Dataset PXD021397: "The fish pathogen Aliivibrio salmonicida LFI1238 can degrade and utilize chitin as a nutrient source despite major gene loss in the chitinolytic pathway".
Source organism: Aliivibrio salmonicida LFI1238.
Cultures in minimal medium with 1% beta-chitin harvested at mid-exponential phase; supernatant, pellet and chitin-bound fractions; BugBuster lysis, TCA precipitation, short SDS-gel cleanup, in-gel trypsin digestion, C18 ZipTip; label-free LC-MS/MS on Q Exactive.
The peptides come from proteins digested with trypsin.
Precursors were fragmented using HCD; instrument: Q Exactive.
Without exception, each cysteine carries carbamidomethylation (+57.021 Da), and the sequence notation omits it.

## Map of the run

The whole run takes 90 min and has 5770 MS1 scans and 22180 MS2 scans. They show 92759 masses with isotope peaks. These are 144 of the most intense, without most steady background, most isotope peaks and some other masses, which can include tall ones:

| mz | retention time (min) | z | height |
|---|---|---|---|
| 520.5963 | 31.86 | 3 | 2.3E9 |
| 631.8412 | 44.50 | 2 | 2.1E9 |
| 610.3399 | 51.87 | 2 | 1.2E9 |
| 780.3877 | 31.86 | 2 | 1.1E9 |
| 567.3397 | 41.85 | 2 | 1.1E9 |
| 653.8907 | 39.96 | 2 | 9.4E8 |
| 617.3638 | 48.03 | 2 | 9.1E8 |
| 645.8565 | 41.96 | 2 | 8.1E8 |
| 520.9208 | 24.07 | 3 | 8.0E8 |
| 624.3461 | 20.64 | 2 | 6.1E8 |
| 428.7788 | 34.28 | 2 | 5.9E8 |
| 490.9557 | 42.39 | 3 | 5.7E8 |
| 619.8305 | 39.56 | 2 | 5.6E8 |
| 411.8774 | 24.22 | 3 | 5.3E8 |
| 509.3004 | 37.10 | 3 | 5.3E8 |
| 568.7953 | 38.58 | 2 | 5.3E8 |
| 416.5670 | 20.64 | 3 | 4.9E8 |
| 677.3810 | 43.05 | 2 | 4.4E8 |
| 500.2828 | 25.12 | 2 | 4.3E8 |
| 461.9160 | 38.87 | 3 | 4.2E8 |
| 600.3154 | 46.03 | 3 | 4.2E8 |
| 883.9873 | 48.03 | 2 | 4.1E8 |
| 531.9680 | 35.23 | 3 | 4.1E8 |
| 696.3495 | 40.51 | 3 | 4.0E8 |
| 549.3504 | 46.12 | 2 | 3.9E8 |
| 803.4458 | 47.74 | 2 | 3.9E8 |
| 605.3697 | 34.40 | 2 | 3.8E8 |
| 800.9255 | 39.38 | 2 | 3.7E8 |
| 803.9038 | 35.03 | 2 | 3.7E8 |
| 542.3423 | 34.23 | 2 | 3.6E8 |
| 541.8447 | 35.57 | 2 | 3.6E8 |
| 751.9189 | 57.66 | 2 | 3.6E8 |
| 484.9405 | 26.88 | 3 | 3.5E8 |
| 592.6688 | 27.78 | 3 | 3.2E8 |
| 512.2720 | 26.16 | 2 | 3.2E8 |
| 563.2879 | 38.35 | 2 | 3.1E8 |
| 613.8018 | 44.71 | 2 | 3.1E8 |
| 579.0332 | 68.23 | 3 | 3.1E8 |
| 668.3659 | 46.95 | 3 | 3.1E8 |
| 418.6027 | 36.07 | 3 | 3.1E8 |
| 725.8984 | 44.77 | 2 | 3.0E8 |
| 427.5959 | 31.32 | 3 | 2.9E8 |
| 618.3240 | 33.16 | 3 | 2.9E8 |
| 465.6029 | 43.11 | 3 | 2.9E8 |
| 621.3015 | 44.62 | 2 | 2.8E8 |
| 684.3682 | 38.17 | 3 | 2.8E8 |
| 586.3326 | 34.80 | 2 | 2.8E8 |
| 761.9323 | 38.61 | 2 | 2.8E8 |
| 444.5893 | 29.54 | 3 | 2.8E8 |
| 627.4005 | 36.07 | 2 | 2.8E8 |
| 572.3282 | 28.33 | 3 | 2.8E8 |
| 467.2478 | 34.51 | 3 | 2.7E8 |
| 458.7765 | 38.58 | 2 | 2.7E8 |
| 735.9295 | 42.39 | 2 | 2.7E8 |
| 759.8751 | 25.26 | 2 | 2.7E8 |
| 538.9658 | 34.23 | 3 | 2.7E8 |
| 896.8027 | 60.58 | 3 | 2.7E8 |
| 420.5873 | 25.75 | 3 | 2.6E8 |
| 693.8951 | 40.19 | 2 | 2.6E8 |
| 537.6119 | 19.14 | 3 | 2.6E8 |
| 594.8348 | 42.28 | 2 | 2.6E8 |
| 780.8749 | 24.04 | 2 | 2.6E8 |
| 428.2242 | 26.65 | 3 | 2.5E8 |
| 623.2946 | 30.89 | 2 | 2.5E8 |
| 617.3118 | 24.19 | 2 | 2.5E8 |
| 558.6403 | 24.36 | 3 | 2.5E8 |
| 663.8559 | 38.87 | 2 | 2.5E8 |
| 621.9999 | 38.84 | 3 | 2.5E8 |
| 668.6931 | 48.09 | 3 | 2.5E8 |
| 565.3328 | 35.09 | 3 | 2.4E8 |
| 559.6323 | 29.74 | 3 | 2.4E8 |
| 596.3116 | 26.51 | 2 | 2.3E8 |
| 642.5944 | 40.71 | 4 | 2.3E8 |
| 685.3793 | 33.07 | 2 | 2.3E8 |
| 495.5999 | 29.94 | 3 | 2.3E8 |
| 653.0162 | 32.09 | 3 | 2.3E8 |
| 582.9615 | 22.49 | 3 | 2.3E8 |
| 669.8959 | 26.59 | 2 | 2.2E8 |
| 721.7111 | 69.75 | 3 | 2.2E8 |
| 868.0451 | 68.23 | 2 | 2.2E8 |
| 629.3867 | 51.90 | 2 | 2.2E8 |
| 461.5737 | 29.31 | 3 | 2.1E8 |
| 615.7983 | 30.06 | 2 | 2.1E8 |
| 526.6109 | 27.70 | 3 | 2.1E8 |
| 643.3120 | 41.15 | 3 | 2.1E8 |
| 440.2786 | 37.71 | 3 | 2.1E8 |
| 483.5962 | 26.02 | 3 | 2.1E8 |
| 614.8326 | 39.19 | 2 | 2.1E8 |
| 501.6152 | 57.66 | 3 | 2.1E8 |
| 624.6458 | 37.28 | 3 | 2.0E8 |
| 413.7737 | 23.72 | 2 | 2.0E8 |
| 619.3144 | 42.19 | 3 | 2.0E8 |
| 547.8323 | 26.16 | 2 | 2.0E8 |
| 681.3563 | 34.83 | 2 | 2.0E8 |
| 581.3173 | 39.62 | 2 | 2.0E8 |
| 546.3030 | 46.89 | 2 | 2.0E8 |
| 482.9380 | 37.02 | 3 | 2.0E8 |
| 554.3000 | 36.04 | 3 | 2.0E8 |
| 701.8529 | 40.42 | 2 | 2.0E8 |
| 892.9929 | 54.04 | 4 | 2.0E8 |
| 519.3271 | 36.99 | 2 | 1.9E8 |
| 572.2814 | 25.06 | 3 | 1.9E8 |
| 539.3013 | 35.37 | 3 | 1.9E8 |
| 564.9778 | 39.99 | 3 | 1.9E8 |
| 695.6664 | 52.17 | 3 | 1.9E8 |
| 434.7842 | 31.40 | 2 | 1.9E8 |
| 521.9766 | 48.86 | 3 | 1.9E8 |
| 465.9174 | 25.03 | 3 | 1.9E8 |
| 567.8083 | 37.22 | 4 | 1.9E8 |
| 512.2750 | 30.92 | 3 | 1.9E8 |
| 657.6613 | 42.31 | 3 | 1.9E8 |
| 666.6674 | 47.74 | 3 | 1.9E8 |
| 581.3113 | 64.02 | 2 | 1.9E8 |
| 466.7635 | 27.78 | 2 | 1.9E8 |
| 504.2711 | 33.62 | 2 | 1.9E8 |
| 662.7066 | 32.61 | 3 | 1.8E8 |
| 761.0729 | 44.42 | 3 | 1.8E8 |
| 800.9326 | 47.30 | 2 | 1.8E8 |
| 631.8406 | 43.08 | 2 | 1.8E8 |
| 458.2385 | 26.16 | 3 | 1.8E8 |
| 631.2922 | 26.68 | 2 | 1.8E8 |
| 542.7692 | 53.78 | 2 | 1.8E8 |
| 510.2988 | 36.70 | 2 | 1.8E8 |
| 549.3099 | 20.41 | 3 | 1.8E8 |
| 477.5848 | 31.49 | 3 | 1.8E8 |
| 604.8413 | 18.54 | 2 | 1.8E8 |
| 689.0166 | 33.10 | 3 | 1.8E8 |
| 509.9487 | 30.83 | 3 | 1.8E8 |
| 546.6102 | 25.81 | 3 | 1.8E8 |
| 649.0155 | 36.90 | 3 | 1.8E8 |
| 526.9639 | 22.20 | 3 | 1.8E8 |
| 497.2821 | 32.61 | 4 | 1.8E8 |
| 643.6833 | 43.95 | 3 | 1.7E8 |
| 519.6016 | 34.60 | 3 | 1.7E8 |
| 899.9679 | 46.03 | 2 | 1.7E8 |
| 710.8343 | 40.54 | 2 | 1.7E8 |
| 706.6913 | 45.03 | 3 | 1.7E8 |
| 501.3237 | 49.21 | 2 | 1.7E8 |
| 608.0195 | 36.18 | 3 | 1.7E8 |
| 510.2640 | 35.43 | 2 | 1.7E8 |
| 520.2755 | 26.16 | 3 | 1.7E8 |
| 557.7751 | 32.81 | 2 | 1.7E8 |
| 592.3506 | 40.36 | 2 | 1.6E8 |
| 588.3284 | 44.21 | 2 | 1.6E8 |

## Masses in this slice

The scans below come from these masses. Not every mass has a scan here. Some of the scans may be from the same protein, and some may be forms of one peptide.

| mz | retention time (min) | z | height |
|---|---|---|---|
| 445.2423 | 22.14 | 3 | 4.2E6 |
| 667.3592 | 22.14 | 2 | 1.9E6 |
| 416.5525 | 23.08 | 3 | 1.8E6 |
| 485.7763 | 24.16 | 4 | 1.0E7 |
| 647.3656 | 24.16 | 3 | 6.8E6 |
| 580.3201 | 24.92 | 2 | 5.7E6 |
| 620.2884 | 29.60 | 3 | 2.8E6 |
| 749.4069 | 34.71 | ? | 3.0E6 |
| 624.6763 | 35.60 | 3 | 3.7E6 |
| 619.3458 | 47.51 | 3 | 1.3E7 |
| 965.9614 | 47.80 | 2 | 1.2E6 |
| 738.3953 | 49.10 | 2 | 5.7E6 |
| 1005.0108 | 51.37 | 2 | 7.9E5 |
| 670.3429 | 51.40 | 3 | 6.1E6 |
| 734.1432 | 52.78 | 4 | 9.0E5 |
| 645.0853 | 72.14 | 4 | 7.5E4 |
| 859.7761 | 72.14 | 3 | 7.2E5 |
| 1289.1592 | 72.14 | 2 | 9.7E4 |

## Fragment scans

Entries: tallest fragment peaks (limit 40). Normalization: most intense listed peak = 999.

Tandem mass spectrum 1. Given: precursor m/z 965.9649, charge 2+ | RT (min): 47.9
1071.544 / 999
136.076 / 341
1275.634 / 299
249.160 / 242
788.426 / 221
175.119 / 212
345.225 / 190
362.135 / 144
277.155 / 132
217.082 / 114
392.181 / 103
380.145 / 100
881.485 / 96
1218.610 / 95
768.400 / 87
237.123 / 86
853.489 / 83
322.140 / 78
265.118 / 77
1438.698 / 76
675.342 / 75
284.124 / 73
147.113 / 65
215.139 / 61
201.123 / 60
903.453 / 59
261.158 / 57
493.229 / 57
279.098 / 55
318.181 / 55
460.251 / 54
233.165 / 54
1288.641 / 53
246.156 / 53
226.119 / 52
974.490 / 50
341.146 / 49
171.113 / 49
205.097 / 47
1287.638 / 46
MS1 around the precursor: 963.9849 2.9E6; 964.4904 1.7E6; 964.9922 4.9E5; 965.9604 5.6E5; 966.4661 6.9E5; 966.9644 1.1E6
Possible identities: {"LYDTYGFPADLTNDVAR": "near certain"}
Source protein: Alanine--tRNA ligase (alaS, B6ENH9)
Peak identities: 136.076 [immonium Y]; 171.113 [internal VA]; 175.119 [y1]; 205.097 [internal GF]; 215.139 [internal LT]; 217.082 [internal DT]; 237.123 [internal TY-CO]; 246.156 [y2]; 249.160 [a2]; 265.118 [internal TY]; 277.155 [b2]; 279.098 [internal YD]; 284.124 [internal PAD]; 322.140 [internal TYG]; 345.225 [y3]; 362.135 [internal YDT-H2O]; 380.145 [internal YDT]; 392.181 [b3]; 460.251 [y4]; 493.229 [b4]; 675.342 [y6]; 788.426 [y7]; 903.453 [y8]; 974.490 [y9]; 1071.544 [y10]; 1218.610 [y11]; 1275.634 [y12]; 1438.698 [y13]

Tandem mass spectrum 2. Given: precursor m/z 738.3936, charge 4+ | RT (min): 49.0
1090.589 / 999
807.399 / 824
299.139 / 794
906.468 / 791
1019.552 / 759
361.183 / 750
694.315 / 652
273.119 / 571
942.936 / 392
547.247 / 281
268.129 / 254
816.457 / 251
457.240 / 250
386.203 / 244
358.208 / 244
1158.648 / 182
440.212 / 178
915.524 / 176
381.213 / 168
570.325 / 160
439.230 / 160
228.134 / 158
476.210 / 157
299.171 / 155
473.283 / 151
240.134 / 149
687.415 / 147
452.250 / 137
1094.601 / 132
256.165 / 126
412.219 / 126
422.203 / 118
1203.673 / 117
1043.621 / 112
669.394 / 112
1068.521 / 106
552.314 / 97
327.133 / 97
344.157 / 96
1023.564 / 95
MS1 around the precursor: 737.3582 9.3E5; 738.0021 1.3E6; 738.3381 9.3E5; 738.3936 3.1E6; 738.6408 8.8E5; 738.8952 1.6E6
Possible identities: not identified

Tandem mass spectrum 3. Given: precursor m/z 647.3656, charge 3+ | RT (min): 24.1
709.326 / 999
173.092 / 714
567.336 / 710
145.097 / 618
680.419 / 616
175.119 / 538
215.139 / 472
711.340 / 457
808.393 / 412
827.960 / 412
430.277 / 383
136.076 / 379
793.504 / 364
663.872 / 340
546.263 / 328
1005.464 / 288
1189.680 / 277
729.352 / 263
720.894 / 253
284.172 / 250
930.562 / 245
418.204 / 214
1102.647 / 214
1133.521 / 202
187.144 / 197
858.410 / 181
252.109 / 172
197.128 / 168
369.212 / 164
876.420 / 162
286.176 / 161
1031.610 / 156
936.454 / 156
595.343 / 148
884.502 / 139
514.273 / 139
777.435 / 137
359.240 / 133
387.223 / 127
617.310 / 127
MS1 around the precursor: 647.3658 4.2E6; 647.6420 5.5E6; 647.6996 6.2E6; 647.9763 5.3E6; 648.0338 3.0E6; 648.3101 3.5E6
Possible identities: {"TAITLNHSATHLLHAALR": "near certain"}
Source protein: Alanine--tRNA ligase (alaS, B6ENH9)
Peak identities: 145.097 [a2]; 173.092 [b2]; 175.119 [y1]; 187.144 [internal IT-CO]; 197.128 [internal IT-H2O]; 215.139 [internal IT]; 252.109 [internal NH]; 284.172 [y5^2]; 286.176 [b3]; 359.240 [y3]; 369.212 [b4-H2O]; 387.223 [b4]; 430.277 [y4]; 567.336 [y5]; 595.343 [y11^2]; 663.872 [y12^2]; 680.419 [y6]; 720.894 [y13^2]; 777.435 [y14^2]; 793.504 [y7]; 827.960 [y15^2]; 884.502 [y16^2]; 930.562 [y8]; 1031.610 [y9]; 1102.647 [y10]; 1189.680 [y11]
Probably co-isolated: EITRNDFEQVYQNER [z=3] - 418.204 [y3]; 546.263 [y4]; 709.326 [y5]; 729.352 [b6]; 808.393 [y6]; 876.420 [b7]; 936.454 [y7]; 1005.464 [b8]; 1133.521 [b9]

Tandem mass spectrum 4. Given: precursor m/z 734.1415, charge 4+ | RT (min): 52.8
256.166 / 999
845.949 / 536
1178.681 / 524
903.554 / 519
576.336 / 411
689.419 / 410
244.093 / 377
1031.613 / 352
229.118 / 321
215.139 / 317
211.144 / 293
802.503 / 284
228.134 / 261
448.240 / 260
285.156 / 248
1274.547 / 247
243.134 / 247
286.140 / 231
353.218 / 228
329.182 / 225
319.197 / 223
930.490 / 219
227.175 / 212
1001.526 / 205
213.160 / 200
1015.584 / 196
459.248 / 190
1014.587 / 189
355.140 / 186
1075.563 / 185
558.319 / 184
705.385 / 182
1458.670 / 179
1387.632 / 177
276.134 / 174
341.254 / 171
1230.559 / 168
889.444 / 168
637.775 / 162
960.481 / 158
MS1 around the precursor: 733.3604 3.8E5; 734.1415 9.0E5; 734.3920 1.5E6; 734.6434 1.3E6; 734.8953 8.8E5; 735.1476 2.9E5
Possible identities: {"IAAIMQGVHSNYEIDIFQTLIKETAK": "very likely"}
Source protein: Alanine--tRNA ligase (alaS, B6ENH9)
Peak identities: 215.139 [internal TL]; 227.175 [internal LI]; 229.118 [internal ID]; 243.134 [internal EI]; 256.166 [b3]; 276.134 [internal FQ]; 285.156 [internal QGV]; 319.197 [y3]; 448.240 [y4]; 558.319 [y5-H2O]; 576.336 [y5]; 689.419 [y6]; 802.503 [y7]; 903.554 [y8]; 1014.587 [y9-NH3]; 1015.584 [y9-NH3 isotope]; 1031.613 [y9]; 1075.563 [y18^2]; 1178.681 [y10]

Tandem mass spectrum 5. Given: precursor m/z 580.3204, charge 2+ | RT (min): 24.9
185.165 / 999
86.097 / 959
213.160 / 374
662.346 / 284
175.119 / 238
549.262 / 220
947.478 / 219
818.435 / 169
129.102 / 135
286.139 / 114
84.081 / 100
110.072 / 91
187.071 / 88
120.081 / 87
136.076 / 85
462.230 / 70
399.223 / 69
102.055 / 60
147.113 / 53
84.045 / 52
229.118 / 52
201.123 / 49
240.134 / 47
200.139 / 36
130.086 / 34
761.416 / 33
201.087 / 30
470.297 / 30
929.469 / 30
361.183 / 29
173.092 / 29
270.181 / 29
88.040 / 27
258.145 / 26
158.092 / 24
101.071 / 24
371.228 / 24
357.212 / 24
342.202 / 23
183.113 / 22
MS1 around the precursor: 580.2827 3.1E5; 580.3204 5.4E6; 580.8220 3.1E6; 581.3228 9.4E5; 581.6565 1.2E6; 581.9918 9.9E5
Possible identities: {"LVEGVLSTADR": "near certain"}
Source protein: Alanine--tRNA ligase (alaS, B6ENH9)
Peak identities: 84.045 [immonium E-H2O]; 86.097 [immonium L/I]; 88.040 [immonium D]; 102.055 [immonium E]; 158.092 [y1-NH3]; 173.092 [internal TA]; 175.119 [y1]; 183.113 [internal LS-H2O]; 185.165 [a2]; 187.071 [internal EG]; 201.123 [internal LS]; 213.160 [b2]; 229.118 [internal VE]; 270.181 [internal GVL]; 286.139 [internal VEG]; 342.202 [b3]; 357.212 [internal GVLS]; 361.183 [y3]; 371.228 [a4]; 399.223 [b4]; 462.230 [y4]; 549.262 [y5]; 662.346 [y6]; 761.416 [y7]; 818.435 [y8]; 929.469 [y9-H2O]; 947.478 [y9]

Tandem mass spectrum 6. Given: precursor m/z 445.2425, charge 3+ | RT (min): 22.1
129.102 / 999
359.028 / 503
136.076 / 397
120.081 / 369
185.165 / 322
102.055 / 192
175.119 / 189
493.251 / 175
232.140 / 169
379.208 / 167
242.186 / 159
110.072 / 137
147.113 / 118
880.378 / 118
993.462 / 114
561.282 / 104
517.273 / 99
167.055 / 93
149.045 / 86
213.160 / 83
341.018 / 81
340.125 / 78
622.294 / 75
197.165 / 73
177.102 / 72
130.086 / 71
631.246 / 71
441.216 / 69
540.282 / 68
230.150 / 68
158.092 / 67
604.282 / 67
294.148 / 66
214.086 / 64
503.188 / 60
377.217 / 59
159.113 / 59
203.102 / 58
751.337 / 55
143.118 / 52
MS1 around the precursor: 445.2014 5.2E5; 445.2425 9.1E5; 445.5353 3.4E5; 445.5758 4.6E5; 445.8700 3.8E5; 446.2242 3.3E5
Possible identities: {"VLKIEEENFGR": "near certain"}
Source protein: Alanine--tRNA ligase (alaS, B6ENH9)
Peak identities: 102.055 [immonium E]; 120.081 [immonium F]; 158.092 [y1-NH3]; 175.119 [y1]; 185.165 [a2]; 213.160 [b2]; 232.140 [y2]; 379.208 [y3]; 493.251 [y4]; 561.282 [y9^2]; 604.282 [y5-H2O]; 622.294 [y5]; 751.337 [y6]; 880.378 [y7]; 993.462 [y8]
Probably co-isolated: DSHYQVYFM(+15.99)K [z=3] - 147.113 [y1]; 294.148 [y2]; 340.125 [b3]; 441.216 [y3]; 503.188 [b4]; 631.246 [b5]

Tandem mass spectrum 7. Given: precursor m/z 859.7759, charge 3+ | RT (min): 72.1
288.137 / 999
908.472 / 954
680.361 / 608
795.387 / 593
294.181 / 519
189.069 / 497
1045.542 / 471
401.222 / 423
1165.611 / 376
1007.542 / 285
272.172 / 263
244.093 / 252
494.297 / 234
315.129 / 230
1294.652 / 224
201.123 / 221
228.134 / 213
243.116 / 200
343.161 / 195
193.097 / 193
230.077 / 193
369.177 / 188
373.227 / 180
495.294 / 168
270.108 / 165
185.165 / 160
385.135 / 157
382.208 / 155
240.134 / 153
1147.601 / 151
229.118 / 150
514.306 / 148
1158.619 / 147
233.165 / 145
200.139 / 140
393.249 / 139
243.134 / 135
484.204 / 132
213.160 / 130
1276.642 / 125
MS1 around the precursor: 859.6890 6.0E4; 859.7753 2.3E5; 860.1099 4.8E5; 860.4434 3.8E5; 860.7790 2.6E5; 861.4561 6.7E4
Possible identities: {"GMVILNEALDNLEGTVLDGETVFK": "near certain"}
Source protein: Alanine--tRNA ligase (alaS, B6ENH9)
Peak identities: 185.165 [internal VI-CO]; 189.069 [b2]; 200.139 [internal LN-CO]; 201.123 [internal TV]; 213.160 [internal VI]; 228.134 [internal LN]; 229.118 [internal LD]; 230.077 [internal DN]; 243.134 [internal LE]; 244.093 [internal NE]; 288.137 [b3]; 294.181 [y2]; 315.129 [internal NEA]; 343.161 [internal LDN]; 373.227 [a4]; 393.249 [y3]; 401.222 [b4]; 494.297 [y4]; 514.306 [b5]; 680.361 [y6]; 795.387 [y7]; 908.472 [y8]; 1007.542 [y9]; 1147.601 [y11-H2O]; 1165.611 [y11]; 1276.642 [y12-H2O]; 1294.652 [y12]

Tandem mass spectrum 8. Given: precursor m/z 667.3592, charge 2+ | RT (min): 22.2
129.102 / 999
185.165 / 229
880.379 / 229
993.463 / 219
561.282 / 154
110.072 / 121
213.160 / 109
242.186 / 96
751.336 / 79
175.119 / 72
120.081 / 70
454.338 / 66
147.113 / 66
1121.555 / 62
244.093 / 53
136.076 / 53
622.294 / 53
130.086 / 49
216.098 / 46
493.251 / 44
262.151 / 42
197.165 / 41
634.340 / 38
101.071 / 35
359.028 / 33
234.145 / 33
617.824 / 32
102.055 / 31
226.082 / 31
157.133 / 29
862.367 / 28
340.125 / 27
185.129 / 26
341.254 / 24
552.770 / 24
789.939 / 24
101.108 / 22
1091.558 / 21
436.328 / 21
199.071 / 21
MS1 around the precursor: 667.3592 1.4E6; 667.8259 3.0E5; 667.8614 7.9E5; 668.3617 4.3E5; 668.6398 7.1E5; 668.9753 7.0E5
Same neutral mass as scan 6, in a different charge state and at about the same time. The peaks in common include that scan's b2, y1, y4, y5, y6, y7, y8 and y9^2.
Possible identities: {"VLKIEEENFGR": "near certain"}
Source protein: Alanine--tRNA ligase (alaS, B6ENH9)
Peak identities: 101.108 [immonium K]; 102.055 [immonium E]; 120.081 [immonium F]; 175.119 [y1]; 185.165 [a2]; 213.160 [b2]; 216.098 [internal EN-CO]; 226.082 [internal EN-H2O]; 242.186 [internal LK]; 244.093 [internal EN]; 341.254 [b3]; 436.328 [b4-H2O]; 454.338 [b4]; 493.251 [y4]; 552.770 [y9-NH3^2]; 561.282 [y9^2]; 617.824 [y10^2]; 622.294 [y5]; 751.336 [y6]; 862.367 [y7-H2O]; 880.379 [y7]; 993.463 [y8]; 1121.555 [y9]

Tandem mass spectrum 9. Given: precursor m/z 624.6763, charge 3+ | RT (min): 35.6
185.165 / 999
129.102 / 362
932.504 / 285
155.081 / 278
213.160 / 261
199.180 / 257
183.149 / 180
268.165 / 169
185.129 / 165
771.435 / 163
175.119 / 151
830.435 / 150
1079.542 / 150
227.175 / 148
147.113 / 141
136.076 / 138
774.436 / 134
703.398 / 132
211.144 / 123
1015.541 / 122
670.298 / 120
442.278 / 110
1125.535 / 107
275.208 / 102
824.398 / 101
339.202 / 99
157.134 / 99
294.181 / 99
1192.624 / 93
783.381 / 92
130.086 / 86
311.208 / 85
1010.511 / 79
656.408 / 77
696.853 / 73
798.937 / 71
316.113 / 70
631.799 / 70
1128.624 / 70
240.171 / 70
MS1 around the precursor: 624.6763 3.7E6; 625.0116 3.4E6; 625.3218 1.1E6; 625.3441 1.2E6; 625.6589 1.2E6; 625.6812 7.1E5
Possible identities: {"LVGPLAEIM(+15.99)GTAGEELKK": "near certain"}
Source protein: Alanine--tRNA ligase (alaS, B6ENH9)
Peak identities: 129.102 [y1-H2O]; 130.086 [y1-NH3]; 147.113 [y1]; 155.081 [internal GP]; 157.134 [internal LA-CO]; 183.149 [internal PL-CO]; 185.129 [internal LA]; 185.165 [a2]; 211.144 [internal PL]; 213.160 [b2]; 268.165 [internal GPL]; 275.208 [y2]; 316.113 [internal GEE]; 339.202 [internal GPLA]; 696.853 [y13^2]; 703.398 [y6]; 774.436 [y7]; 830.435 [y16^2]; 932.504 [y9]; 1015.541 [y10-CH4SO]; 1079.542 [y10]; 1128.624 [y11-CH4SO]; 1192.624 [y11]
Probably co-isolated: LLVANTHDNILCFSTR [z=3] - 175.119 [y1]; 227.175 [b2]; 670.298 [y5]; 783.381 [y6]; 1010.511 [y8]; 1125.535 [y9]

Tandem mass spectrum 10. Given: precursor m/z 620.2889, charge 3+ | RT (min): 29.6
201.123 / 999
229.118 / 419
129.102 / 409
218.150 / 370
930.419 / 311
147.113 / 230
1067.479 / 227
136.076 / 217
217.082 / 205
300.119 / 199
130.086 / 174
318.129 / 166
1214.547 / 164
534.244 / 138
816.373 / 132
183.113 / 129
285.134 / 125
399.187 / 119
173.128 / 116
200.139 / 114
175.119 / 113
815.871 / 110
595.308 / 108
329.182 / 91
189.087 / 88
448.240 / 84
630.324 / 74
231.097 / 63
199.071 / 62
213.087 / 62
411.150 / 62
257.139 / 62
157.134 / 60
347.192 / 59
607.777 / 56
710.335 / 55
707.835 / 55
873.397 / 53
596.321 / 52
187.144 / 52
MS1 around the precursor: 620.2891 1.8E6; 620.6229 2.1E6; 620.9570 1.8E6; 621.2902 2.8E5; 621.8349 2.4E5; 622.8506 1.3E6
Possible identities: {"VESETVFHGYDFTEAK": "near certain"}
Source protein: Alanine--tRNA ligase (alaS, B6ENH9)
Peak identities: 129.102 [y1-H2O]; 130.086 [y1-NH3]; 136.076 [immonium Y]; 147.113 [y1]; 189.087 [internal ES-CO]; 199.071 [internal ES-H2O]; 200.139 [y2-H2O]; 201.123 [a2]; 213.087 [internal ET-H2O]; 217.082 [internal ES]; 218.150 [y2]; 229.118 [b2]; 231.097 [internal ET]; 257.139 [internal FH-CO]; 285.134 [internal FH]; 300.119 [internal SET-H2O]; 318.129 [internal SET]; 329.182 [y3-H2O]; 347.192 [y3]; 448.240 [y4]; 534.244 [y9^2]; 595.308 [y5]; 607.777 [y10^2]; 707.835 [y12^2]; 710.335 [y6]; 815.871 [y14^2]; 816.373 [y14^2 isotope]; 873.397 [y7]; 930.419 [y8]; 1067.479 [y9]; 1214.547 [y10]

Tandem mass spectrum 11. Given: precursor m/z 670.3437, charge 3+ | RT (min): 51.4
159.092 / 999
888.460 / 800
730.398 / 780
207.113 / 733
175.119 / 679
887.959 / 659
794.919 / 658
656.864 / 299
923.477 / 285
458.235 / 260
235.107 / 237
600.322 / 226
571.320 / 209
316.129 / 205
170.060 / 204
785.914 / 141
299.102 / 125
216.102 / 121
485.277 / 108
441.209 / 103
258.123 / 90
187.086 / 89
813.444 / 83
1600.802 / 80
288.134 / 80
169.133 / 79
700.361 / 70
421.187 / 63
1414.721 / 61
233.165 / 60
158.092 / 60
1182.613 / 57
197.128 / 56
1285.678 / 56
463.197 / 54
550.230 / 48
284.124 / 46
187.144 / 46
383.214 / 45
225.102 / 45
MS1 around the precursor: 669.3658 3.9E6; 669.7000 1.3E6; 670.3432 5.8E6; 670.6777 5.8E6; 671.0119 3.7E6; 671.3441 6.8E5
Possible identities: {"YAWEFLTERLELPADR": "near certain"}
Source protein: Alanine--tRNA ligase (alaS, B6ENH9)
Peak identities: 158.092 [y1-NH3]; 159.092 [immonium W]; 175.119 [y1]; 207.113 [a2]; 235.107 [b2]; 258.123 [internal AW]; 284.124 [internal PAD]; 288.134 [internal WE-CO]; 316.129 [internal WE]; 421.187 [b3]; 441.209 [y4-NH3]; 458.235 [y4]; 463.197 [internal WEF]; 485.277 [y8^2]; 550.230 [b4]; 571.320 [y5]; 600.322 [y10^2]; 656.864 [y11^2]; 700.361 [y6]; 730.398 [y12^2]; 785.914 [y13-H2O^2]; 794.919 [y13^2]; 813.444 [y7]; 887.959 [y14^2]; 888.460 [y14^2 isotope]; 923.477 [y15^2]; 1182.613 [y10-NH3]

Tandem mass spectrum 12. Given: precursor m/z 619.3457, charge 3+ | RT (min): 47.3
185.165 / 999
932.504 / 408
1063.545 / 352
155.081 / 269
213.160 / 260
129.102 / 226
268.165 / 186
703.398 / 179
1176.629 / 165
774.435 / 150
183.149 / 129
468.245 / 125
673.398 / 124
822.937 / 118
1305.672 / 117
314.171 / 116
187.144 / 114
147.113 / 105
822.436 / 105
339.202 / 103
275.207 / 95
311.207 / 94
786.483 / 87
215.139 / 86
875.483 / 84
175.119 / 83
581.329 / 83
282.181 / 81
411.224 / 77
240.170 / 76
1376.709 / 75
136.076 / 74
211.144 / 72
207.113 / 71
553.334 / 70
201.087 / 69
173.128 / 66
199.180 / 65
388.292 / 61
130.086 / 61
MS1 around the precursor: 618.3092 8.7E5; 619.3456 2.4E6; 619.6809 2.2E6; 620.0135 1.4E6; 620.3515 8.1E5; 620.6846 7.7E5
Compared with scan 9, the neutral mass is about 15.99 Da lighter. Recurring here: scan 9's b2, y1, y2, y6, y7 and y9. Shifted by that mass, divided by the ion's charge: scan 9's y10 to 1063.545, y11 to 1176.629, y16^2 to 822.436.
Possible identities: {"LVGPLAEIMGTAGEELKK": "near certain"}
Source protein: Alanine--tRNA ligase (alaS, B6ENH9)
Peak identities: 129.102 [y1-H2O]; 130.086 [y1-NH3]; 147.113 [y1]; 155.081 [internal GP]; 183.149 [internal PL-CO]; 185.165 [a2]; 201.087 [internal AE]; 211.144 [internal PL]; 213.160 [b2]; 268.165 [internal GPL]; 275.207 [y2]; 282.181 [internal PLA]; 314.171 [internal LAE]; 339.202 [internal GPLA]; 388.292 [y3]; 411.224 [internal PLAE]; 703.398 [y6]; 774.435 [y7]; 822.436 [y16^2]; 822.937 [y16^2 isotope]; 875.483 [y8]; 932.504 [y9]; 1063.545 [y10]; 1176.629 [y11]; 1305.672 [y12]; 1376.709 [y13]

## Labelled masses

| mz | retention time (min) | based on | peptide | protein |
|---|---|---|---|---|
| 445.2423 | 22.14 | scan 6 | VLKIEEENFGR | alaS |
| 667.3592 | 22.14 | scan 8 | VLKIEEENFGR | alaS |
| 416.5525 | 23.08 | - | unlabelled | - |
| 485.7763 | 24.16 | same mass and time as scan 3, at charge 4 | TAITLNHSATHLLHAALR | alaS |
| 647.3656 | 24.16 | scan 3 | TAITLNHSATHLLHAALR | alaS |
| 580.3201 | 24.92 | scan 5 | LVEGVLSTADR | alaS |
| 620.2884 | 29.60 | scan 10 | VESETVFHGYDFTEAK | alaS |
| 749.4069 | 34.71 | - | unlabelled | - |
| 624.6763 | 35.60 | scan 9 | LVGPLAEIM(+15.99)GTAGEELKK | alaS |
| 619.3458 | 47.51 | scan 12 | LVGPLAEIMGTAGEELKK | alaS |
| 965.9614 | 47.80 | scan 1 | LYDTYGFPADLTNDVAR | alaS |
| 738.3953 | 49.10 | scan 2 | unlabelled | - |
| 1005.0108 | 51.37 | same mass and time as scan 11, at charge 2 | YAWEFLTERLELPADR | alaS |
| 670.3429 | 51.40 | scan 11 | YAWEFLTERLELPADR | alaS |
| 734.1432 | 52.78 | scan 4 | IAAIMQGVHSNYEIDIFQTLIKETAK | alaS |
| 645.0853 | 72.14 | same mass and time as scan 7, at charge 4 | GMVILNEALDNLEGTVLDGETVFK | alaS |
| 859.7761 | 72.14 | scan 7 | GMVILNEALDNLEGTVLDGETVFK | alaS |
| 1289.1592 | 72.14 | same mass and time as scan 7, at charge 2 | GMVILNEALDNLEGTVLDGETVFK | alaS |

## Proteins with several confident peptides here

- Scans 1, 3, 4, 5, 6, 7, 8, 9, 10, 11 and 12: 9 peptides of Alanine--tRNA ligase (alaS, B6ENH9). These scans cover residues 110-125, 242-267, 332-349, 357-367, 372-412, 450-465, 535-545 and 556-573 of its 860 residues.